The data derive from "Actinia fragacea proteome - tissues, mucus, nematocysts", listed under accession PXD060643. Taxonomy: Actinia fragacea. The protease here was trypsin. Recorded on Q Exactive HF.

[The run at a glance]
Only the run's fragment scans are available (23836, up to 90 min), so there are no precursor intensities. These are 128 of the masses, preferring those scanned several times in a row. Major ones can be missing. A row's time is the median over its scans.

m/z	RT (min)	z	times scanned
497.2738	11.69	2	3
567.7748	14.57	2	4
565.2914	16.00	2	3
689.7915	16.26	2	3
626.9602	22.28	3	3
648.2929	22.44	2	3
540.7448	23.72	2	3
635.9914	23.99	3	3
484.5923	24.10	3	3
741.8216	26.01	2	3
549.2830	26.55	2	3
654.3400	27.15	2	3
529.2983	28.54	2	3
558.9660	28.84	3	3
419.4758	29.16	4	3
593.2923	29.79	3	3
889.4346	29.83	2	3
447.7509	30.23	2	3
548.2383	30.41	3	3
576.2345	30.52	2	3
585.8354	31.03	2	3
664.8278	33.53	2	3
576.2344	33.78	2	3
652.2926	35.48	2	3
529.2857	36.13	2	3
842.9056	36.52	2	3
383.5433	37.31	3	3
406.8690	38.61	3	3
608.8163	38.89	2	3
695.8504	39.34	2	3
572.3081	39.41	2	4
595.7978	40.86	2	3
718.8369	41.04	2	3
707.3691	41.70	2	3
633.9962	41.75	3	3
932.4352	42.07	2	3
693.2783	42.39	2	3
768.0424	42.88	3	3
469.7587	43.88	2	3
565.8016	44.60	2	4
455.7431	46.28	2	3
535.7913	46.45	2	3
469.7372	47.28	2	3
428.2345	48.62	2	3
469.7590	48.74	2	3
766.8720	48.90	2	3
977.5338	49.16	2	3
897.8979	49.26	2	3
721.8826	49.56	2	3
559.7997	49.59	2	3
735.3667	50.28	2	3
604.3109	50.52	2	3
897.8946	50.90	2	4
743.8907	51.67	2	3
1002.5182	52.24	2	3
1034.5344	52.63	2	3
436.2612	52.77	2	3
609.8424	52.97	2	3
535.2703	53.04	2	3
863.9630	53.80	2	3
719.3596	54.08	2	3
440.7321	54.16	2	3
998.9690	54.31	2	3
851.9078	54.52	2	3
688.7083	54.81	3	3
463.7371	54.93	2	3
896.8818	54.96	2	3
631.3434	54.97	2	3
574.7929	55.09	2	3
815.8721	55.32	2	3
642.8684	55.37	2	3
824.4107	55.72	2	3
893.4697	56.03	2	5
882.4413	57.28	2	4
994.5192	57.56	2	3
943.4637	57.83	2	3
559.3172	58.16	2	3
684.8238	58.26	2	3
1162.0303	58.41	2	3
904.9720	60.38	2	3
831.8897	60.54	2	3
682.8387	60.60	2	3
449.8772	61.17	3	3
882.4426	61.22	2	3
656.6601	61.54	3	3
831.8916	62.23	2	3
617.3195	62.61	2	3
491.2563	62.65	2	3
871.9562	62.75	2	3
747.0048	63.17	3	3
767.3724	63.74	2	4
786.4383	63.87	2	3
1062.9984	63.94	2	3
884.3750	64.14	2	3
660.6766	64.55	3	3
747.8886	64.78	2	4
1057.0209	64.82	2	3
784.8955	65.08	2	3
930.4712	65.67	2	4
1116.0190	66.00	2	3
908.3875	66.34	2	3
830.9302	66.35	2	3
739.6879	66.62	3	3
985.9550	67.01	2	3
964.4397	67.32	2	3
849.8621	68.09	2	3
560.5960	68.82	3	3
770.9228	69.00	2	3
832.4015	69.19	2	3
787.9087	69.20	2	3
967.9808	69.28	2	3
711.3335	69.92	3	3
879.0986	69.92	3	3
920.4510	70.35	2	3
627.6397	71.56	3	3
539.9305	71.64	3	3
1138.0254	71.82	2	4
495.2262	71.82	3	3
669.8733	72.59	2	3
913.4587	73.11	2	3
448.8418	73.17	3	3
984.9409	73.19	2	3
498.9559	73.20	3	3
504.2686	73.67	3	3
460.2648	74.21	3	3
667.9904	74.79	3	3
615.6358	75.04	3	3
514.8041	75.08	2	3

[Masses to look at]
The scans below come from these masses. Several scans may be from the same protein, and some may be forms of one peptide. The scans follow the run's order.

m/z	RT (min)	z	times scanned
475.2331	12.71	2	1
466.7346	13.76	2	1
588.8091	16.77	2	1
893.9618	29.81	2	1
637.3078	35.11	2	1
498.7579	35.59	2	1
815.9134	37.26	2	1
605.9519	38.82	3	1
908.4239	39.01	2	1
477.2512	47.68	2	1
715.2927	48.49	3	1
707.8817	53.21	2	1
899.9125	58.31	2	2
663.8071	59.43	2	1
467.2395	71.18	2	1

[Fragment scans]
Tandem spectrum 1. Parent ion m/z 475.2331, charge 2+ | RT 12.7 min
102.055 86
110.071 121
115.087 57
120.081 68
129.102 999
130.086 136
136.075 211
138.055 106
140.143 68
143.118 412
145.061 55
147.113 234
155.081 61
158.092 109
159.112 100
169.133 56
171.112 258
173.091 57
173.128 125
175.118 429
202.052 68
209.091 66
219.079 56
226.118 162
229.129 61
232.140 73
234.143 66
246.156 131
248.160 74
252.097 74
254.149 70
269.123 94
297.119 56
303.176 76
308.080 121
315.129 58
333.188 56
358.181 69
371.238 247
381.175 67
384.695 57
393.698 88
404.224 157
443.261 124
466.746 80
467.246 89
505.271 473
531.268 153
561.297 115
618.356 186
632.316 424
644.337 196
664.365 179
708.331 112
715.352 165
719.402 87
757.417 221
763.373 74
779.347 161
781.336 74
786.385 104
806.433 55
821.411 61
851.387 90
Candidates, best first:
1. VAM(ox)TC(cam)PVR | secure, 99%
What each peak is: y1 (175.12); y5 (632.32); a2 (143.12); b2 (171.11); y3 (371.24); y6-CH4SO (715.35); y6 (779.35); y4 (531.27); y1-NH3 (158.09); y7-CH4SO (786.39); b3-CH4SO (254.15); y6-H2O^2 (381.18)

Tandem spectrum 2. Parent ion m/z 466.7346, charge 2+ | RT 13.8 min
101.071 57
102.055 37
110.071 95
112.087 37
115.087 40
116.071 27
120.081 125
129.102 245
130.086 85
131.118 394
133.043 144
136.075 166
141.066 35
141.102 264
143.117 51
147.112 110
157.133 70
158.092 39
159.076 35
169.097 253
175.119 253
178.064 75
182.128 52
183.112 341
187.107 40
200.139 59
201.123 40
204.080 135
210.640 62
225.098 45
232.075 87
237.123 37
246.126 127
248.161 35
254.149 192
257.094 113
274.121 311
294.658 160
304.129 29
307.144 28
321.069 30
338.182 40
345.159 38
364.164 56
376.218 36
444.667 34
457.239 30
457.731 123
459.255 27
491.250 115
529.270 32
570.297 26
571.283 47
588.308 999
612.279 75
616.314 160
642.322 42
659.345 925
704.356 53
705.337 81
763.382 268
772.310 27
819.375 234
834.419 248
Candidates, best first:
1. LC(cam)APSQTR | secure, 99%
What each peak is: y5 (588.31); y6 (659.35); b2 (274.12); internal-AP-CO (141.10); internal-AP (169.10); y1 (175.12); y7 (819.38); y5^2 (294.66); immonium C(cam) (133.04); internal-C(cam)A-CO (204.08); a2 (246.13); parent-H2O^2 (457.73); y4 (491.25); internal-C(cam)A (232.08); immonium Q (101.07); y5-NH3 (571.28); y6-NH3 (642.32); y1-NH3 (158.09); b3 (345.16); immonium R-NH3 (112.09); y4-H2O^2 (237.12); y5-H2O (570.30)

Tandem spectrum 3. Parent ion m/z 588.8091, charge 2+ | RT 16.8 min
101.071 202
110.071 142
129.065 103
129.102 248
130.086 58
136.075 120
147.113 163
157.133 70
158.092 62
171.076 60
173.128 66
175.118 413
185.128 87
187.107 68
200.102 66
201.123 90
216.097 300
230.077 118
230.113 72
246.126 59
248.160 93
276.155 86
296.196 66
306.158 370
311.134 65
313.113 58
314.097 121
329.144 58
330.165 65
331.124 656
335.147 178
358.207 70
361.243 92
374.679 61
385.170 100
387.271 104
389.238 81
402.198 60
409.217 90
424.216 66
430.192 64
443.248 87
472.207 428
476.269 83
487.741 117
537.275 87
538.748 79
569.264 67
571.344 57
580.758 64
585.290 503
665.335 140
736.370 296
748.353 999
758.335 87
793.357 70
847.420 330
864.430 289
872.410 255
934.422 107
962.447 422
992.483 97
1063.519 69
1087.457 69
Candidates, best first:
1. IAQQAQQYAR | secure, 99%
What each peak is: y1 (175.12); y6 (736.37); y7 (864.43); immonium Q (101.07); y5 (665.34); immonium Y (136.08); y8 (992.48); y3 (409.22); y4 (537.28); b2 (185.13); a2 (157.13); y9 (1063.52); b4-NH3 (424.22); y1-NH3 (158.09)
Further peaks fit a co-eluting peptide: TNDVYLHC(cam)R/2 at m/z 589.27, with b2 (216.10); b3 (331.12); y2 (335.15); b4 (430.19); y3 (472.21); y4 (585.29); y5 (748.35); y6 (847.42); y7 (962.45)

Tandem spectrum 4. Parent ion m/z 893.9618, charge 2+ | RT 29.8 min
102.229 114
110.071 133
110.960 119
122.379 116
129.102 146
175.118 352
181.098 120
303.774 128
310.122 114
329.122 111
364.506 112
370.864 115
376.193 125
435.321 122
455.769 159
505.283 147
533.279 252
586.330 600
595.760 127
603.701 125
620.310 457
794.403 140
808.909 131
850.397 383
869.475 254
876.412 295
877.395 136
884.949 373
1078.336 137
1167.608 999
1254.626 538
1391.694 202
Candidates, best first:
1. LGPQHSPSNPSVPLGGSR | probable, 90%
What each peak is: y12 (1167.61); y6 (586.33); y13 (1254.63); b6 (620.31); parent-H2O^2 (884.95); y1 (175.12); y9 (869.48); b5 (533.28); y14 (1391.69); a5 (505.28); immonium H (110.07); y16^2 (808.91); y4 (376.19)

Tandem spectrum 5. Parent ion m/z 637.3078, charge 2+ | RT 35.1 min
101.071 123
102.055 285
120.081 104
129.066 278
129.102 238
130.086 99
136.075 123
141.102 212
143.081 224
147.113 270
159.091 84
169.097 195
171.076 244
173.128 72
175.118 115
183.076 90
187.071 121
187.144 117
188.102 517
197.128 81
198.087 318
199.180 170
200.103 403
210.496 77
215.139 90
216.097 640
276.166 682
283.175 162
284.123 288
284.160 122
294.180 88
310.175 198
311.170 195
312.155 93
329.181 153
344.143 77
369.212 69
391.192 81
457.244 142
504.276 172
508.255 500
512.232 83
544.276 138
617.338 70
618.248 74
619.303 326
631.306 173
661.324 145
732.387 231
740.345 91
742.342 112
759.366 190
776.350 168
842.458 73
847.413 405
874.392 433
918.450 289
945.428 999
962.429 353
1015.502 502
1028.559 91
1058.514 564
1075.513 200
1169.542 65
Candidates, best first:
1. NTLADQSSFYK | secure, 99%
What each peak is: y8 (945.43); b2 (216.10); y9 (1058.51); a2 (188.10); y7 (874.39); b2-H2O (198.09); y1 (147.11); y1-H2O (129.10); y2 (310.18); b3-H2O (311.17); y6 (759.37); y5 (631.31); b3 (329.18); y3 (457.24); y4 (544.28); immonium Q (101.07); immonium Y (136.08); y6-NH3 (742.34); immonium F (120.08); y1-NH3 (130.09); b3-NH3 (312.16)

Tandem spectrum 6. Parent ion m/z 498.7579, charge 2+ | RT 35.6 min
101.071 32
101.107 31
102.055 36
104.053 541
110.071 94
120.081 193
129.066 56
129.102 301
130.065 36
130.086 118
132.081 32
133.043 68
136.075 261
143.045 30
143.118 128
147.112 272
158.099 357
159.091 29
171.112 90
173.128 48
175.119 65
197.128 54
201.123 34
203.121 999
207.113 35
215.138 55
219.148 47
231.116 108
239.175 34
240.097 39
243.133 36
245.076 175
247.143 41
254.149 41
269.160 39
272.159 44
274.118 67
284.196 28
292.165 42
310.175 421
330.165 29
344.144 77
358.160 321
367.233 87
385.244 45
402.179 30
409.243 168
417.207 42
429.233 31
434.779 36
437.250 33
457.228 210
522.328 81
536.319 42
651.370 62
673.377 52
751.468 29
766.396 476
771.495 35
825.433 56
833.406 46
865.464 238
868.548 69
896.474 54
Candidates, best first:
1. MVDEIVYK | secure, 99%
What each peak is: a2 (203.12); immonium M (104.05); y6 (766.40); y2 (310.18); internal-DEI (358.16); y1-H2O (129.10); y1 (147.11); immonium Y (136.08); y7 (865.46); internal-VDEI (457.23); internal-DE (245.08); y3 (409.24); y1-NH3 (130.09); b2 (231.12); y4 (522.33); internal-VDE (344.14); y5 (651.37); internal-EI-CO (215.14); y2-H2O (292.17); internal-EI (243.13); immonium E (102.06); immonium K (101.11)

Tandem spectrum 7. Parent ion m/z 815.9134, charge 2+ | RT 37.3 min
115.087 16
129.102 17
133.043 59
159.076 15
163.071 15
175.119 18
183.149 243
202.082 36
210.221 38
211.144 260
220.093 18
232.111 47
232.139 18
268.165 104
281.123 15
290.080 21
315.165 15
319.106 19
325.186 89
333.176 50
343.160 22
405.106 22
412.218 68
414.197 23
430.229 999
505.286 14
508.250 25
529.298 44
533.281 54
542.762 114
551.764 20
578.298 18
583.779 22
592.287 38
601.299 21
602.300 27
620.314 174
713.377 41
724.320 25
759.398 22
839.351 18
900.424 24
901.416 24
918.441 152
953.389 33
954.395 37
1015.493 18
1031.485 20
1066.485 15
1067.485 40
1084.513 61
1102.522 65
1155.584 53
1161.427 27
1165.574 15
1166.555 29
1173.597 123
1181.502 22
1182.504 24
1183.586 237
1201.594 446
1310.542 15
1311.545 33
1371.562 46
Compared with scan 4, this peptide measures about 156.10 Da lighter. Shared peaks include that scan's b5 and b6. Shifted by that mass: that scan's y4 to 220.09 (y3 here), y6 to 430.23 (y5 here), y9 to 713.38 (y8 here).
Candidates, best first:
1. LGPQHSPSNPSVPLGGS | secure, 99%
What each peak is: y5 (430.23); b12 (1201.59); internal-PL (211.14); internal-PL-CO (183.15); b12-H2O (1183.59); b6 (620.31); b9 (918.44); a12 (1173.60); b11-H2O^2 (542.76); b3 (268.17); internal-PLGG (325.19); y5-H2O (412.22); b11 (1102.52); b11-H2O (1084.51); b5 (533.28); y4 (333.18); y6 (529.30); y8 (713.38); y3-H2O (202.08); b6-H2O (602.30); b10^2 (508.25); b9-NH3 (901.42); b9-H2O (900.42); b12^2 (601.30); b11^2 (551.76); b10 (1015.49); y3 (220.09); y4-H2O (315.17); y2 (163.07); a5 (505.29)

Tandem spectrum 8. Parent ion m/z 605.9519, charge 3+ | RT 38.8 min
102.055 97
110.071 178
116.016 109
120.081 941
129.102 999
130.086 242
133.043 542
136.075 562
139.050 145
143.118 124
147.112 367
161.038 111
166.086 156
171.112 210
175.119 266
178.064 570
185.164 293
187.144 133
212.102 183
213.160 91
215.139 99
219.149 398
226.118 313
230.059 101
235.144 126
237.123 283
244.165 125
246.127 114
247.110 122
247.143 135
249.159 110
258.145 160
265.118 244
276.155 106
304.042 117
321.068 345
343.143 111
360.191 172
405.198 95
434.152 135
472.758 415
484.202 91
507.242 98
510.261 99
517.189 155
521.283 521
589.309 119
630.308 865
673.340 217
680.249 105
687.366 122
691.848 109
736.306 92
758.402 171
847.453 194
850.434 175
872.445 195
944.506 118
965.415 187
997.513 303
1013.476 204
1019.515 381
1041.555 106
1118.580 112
Candidates, best first:
1. C(cam)C(cam)LTYVFNKPQEEK | secure, 99%
What each peak is: y1-H2O (129.10); immonium F (120.08); y5 (630.31); immonium Y (136.08); a1 (133.04); y8 (1019.52); y1 (147.11); b2 (321.07); y1-NH3 (130.09); y7 (872.45); y6 (758.40); y2-H2O (258.15); b4-H2O (517.19); b3 (434.15); y9 (1118.58); y11^2 (691.85); y2 (276.16); b5-H2O (680.25); y8^2 (510.26); immonium E (102.06); y3 (405.20); internal-PQEE (484.20)

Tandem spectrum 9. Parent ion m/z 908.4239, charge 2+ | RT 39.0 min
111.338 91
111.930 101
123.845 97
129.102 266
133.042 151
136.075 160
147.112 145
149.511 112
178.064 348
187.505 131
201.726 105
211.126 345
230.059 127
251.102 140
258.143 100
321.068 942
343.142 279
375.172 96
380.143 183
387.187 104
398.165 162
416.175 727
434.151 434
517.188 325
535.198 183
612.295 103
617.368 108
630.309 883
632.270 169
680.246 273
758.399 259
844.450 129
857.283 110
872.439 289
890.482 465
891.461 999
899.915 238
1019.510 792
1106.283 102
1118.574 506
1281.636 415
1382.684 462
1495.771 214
The same neutral mass as scan 8, in a different charge state and at about the same time. Recurring here: that scan's b2, b3, y1, y5, y6, y7, y8 and y9.
Candidates, best first:
1. C(cam)C(cam)LTYVFNKPQEEK | secure, 99%
What each peak is: b2 (321.07); y5 (630.31); y8 (1019.51); y9 (1118.57); y11 (1382.68); b3 (434.15); y10 (1281.64); b4-H2O (517.19); y7 (872.44); b5-H2O (680.25); y1-H2O (129.10); y6 (758.40); parent-NH3^2 (899.92); y12 (1495.77); b4 (535.20); immonium Y (136.08); a1 (133.04); y1 (147.11); y3-H2O (387.19); y5-H2O (612.30); y2-H2O (258.14)

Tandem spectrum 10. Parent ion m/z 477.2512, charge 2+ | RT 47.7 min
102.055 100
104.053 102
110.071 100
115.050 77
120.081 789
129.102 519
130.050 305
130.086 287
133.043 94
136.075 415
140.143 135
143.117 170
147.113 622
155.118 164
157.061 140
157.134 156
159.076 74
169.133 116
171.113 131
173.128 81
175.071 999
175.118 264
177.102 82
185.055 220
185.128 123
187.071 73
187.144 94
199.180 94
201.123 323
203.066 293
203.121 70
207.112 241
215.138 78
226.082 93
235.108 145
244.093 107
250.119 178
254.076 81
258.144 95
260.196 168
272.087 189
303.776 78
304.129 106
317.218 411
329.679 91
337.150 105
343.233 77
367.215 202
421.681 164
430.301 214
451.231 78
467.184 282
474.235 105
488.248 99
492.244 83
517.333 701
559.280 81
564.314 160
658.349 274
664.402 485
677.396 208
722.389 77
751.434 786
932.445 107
Candidates, best first:
1. DSSFSIGLK | secure, 99%
What each peak is: a2 (175.07); immonium F (120.08); y7 (751.43); y5 (517.33); y1 (147.11); y1-H2O (129.10); y6 (664.40); y3 (317.22); internal-SI (201.12); b2 (203.07); y1-NH3 (130.09); internal-SF-CO (207.11); b2-H2O (185.06); y4 (430.30); y7-H2O^2 (367.22); b3-H2O (272.09); internal-IG-CO (143.12); y2 (260.20); internal-SF (235.11); internal-IG (171.11); internal-SIG (258.14); internal-SI-CO (173.13)

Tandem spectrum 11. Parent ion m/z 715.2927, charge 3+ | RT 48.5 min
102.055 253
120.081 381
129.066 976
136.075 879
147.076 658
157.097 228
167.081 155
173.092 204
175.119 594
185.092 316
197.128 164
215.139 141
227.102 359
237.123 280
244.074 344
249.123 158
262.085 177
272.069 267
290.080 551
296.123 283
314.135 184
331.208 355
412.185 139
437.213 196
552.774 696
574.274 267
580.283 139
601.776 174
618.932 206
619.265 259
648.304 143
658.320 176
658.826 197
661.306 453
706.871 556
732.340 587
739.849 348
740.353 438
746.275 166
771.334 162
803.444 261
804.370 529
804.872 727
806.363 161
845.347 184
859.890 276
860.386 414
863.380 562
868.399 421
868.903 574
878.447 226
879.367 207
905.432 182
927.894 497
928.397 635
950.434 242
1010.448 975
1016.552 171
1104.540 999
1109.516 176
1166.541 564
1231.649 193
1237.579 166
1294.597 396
Candidates, best first:
1. EC(cam)PSESC(cam)GAGVFMASHFDR | secure, 99%
What each peak is: y8 (1010.45); y17^2 M+1 (928.40); y1 (175.12); y6 (732.34); y10 (1166.54); y7 (863.38); b2 (290.08); y17^2 (927.89); y5 (661.31); y12 (1294.60); immonium F (120.08); internal-PSE-H2O (296.12); b2-H2O (272.07); y4 (574.27); y17^3 M+1 (619.27); a1 (102.06); y16^2 (879.37); y17^3 (618.93); y3 (437.21); internal-PSE (314.14); a2 (262.09); y9 (1109.52); y11 (1237.58); y14^2 (771.33)

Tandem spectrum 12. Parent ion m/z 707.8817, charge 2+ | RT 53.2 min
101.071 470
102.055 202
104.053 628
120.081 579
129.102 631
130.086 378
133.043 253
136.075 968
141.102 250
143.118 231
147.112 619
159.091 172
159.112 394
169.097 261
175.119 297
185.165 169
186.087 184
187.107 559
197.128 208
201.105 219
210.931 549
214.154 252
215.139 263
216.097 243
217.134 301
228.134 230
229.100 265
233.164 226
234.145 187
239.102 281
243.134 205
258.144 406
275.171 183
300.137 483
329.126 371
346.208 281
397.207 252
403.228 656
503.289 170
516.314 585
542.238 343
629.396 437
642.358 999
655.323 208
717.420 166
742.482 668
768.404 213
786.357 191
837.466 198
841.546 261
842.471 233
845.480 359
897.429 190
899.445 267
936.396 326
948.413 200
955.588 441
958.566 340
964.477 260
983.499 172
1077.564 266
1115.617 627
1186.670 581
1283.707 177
Candidates, best first:
1. MPAC(cam)NVLILGAQK | secure, 99%
What each peak is: y12^2 (642.36); y7 (742.48); y4 (403.23); y1-H2O (129.10); immonium M (104.05); y10 (1115.62); y1 (147.11); y5 (516.31); y11 (1186.67); b3 (300.14); immonium Q (101.07); y9 (955.59); y6 (629.40); y2-NH3 (258.14); y1-NH3 (130.09); internal-PAC(cam) (329.13); internal-PAC(cam)NV (542.24); y3 (346.21); b8 (899.45); b2 (229.10); y8 (841.55); internal-PA (169.10); immonium C(cam) (133.04); internal-PA-CO (141.10); a2 (201.11); internal-PAC(cam)NVL (655.32); b7 (786.36); y2 (275.17); y12 (1283.71)
Further peaks fit a co-eluting peptide: LESQIQTLTNLR/2 at m/z 708.39, with y1 (175.12); b2 (243.13); y4 (503.29); y6 (717.42); y7 (845.48); y8 (958.57)

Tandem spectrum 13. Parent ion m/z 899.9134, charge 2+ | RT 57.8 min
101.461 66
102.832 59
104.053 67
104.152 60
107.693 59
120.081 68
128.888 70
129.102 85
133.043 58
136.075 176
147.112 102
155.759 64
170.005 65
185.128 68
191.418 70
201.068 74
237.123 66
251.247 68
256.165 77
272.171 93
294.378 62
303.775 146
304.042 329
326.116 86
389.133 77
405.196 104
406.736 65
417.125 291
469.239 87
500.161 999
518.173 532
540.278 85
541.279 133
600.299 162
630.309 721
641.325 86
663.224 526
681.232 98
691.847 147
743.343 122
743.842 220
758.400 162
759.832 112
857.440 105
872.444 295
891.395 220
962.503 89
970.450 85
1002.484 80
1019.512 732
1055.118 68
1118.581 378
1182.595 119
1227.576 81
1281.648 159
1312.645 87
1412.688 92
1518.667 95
Compared with scan 9, the neutral mass is about 17.02 Da lighter. The peaks in common include that scan's y1, y5, y6, y7, y8, y9 and y10. Moved by the same mass: that scan's b2 to 304.04, b3 to 417.13, b4 to 518.17.
Candidates, best first:
1. C(pyrocam)C(cam)LTYVFNKPQEEK | probable, 90%
What each peak is: b4-H2O (500.16); y8 (1019.51); y5 (630.31); b4 (518.17); b5-H2O (663.22); y9 (1118.58); b2 (304.04); y7 (872.44); b3 (417.13); parent-NH3^2 (891.40); immonium Y (136.08); y6 (758.40); y10 (1281.65); y11^2 (691.85); y3 (405.20); y1 (147.11); b5 (681.23); y10^2 (641.33); y1-H2O (129.10); y8-NH3 (1002.48); a3 (389.13); immonium F (120.08); immonium C(cam) (133.04)

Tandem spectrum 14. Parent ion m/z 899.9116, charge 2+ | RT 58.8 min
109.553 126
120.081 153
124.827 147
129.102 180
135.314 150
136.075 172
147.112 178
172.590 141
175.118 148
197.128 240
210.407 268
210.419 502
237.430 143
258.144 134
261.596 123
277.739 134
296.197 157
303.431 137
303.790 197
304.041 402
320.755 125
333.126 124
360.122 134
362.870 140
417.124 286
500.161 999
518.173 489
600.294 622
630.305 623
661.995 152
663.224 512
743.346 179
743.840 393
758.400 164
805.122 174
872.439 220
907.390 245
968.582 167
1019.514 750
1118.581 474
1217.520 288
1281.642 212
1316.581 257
Same precursor as scan 13. Recurring here: that scan's b4, y1, y5, y6, y7, y8, y9 and y10.
Candidates, best first:
1. C(pyrocam)C(cam)LTYVFNKPQEEK | probable, 90%
What each peak is: b4-H2O (500.16); y8 (1019.51); y5 (630.31); b5-H2O (663.22); b4 (518.17); y9 (1118.58); b2 (304.04); b3 (417.12); y7 (872.44); y10 (1281.64); y1-H2O (129.10); y1 (147.11); immonium Y (136.08); y6 (758.40); immonium F (120.08); y2-H2O (258.14)

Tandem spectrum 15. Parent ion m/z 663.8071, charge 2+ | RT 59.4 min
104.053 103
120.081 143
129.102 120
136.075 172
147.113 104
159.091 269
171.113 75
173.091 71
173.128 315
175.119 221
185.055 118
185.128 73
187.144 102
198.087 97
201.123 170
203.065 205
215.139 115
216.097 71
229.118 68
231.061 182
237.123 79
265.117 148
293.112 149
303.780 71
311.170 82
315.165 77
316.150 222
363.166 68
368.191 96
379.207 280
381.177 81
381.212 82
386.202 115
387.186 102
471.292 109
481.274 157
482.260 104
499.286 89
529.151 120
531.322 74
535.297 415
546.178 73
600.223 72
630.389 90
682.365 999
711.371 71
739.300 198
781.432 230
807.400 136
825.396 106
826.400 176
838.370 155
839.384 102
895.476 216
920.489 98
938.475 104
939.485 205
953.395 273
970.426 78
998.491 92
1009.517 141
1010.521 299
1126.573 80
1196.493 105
Candidates, best first:
1. DDSNNVFGVGFR | secure, 99%
What each peak is: y6 (682.37); y5 (535.30); y3 (379.21); y7 (781.43); y1 (175.12); y8 (895.48); a2 (203.07); b2 (231.06); immonium F (120.08); y9 (1009.52); b5-NH3 (529.15); b5 (546.18)

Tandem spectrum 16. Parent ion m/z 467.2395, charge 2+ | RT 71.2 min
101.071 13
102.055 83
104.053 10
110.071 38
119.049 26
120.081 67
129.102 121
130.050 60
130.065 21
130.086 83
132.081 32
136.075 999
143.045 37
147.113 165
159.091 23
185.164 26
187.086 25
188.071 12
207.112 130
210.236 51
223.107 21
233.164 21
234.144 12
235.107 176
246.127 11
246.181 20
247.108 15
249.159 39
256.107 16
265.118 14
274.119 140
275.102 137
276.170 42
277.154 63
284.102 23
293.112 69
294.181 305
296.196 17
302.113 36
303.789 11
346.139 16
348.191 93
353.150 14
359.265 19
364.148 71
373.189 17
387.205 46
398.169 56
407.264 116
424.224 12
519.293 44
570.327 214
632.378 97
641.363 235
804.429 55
Candidates, best first:
1. (ac)-SYAYLFK | secure, 99%
What each peak is: immonium Y (136.08); y2 (294.18); y5 (641.36); y4 (570.33); internal-YA (235.11); y1 (147.11); b2-H2O (275.10); internal-YA-CO (207.11); y1-H2O (129.10); y3 (407.26); internal-AYL (348.19); y1-NH3 (130.09); a1 (102.06); b3 (364.15); b2 (293.11); immonium F (120.08); y2-NH3 (277.15); b1 (130.05); internal-YAY (398.17); y6 (804.43); y2-H2O (276.17); b3-H2O (346.14); a2 (265.12); internal-YLF (424.22)

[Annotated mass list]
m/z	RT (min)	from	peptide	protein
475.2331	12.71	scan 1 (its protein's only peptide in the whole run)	VAM(ox)TC(cam)PVR	Heme-binding protein 1 (A0A6P8HNV5) (rests on one peptide)
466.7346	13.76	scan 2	LC(cam)APSQTR	Uncharacterized protein LOC116294391 (A0A6P8HNA2)
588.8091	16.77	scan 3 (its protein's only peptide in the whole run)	IAQQAQQYAR	Protein O-glucosyltransferase 2-like (A0A6P8I8Z9) (rests on one peptide)
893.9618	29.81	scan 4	LGPQHSPSNPSVPLGGSR	Ras-related protein Rab-2 (A0A6P8ID22)
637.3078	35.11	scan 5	NTLADQSSFYK	Uncharacterized protein LOC116294391 (A0A6P8HNA2)
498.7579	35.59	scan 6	MVDEIVYK	EGF and laminin G domain-containing protein-like (A0A6P8HRT5)
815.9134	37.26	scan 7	LGPQHSPSNPSVPLGGS	Ras-related protein Rab-2 (A0A6P8ID22)
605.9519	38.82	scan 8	C(cam)C(cam)LTYVFNKPQEEK	Ubiquitin-ribosomal protein eS31 fusion protein (A0A6P8IJS6)
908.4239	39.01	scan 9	C(cam)C(cam)LTYVFNKPQEEK	Ubiquitin-ribosomal protein eS31 fusion protein (A0A6P8IJS6)
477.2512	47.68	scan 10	DSSFSIGLK	Presequence protease, mitochondrial (A0A6P8I4G8)
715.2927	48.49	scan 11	EC(cam)PSESC(cam)GAGVFMASHFDR	Ubiquitin-ribosomal protein eS31 fusion protein (A0A6P8IJS6)
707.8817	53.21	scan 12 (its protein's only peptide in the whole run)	MPAC(cam)NVLILGAQK	U4/U6 small nuclear ribonucleoprotein Prp31 (A0A6P8H6R8) (rests on one peptide)
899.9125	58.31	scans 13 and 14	C(pyrocam)C(cam)LTYVFNKPQEEK	Ubiquitin-ribosomal protein eS31 fusion protein (A0A6P8IJS6)
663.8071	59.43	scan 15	DDSNNVFGVGFR	Presequence protease, mitochondrial (A0A6P8I4G8)
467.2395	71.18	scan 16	(ac)-SYAYLFK	Ras-related protein Rab-2 (A0A6P8ID22)

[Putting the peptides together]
- Scans 2 and 5: 2 peptides of Uncharacterized protein LOC116294391 (LOC116294391, A0A6P8HNA2, Actinia tenebrosa). These scans cover residues 419-429 and 432-439 of its 606 residues.
- Scans 4, 7 and 16: 3 peptides of Ras-related protein Rab-2 (LOC116298756, A0A6P8ID22, Actinia tenebrosa). These scans cover residues 2-8 and 187-204 of its 212 residues.
- Scans 8, 9, 11, 13 and 14: 2 peptides of Ubiquitin-ribosomal protein eS31 fusion protein (LOC116302103, A0A6P8IJS6, Actinia tenebrosa). These scans cover residues 120-138 and 144-157 of its 157 residues.
- Scans 10 and 15: 2 peptides of Presequence protease, mitochondrial (LOC116298996, A0A6P8I4G8, Actinia tenebrosa). These scans cover residues 92-103 and 396-404 of its 976 residues.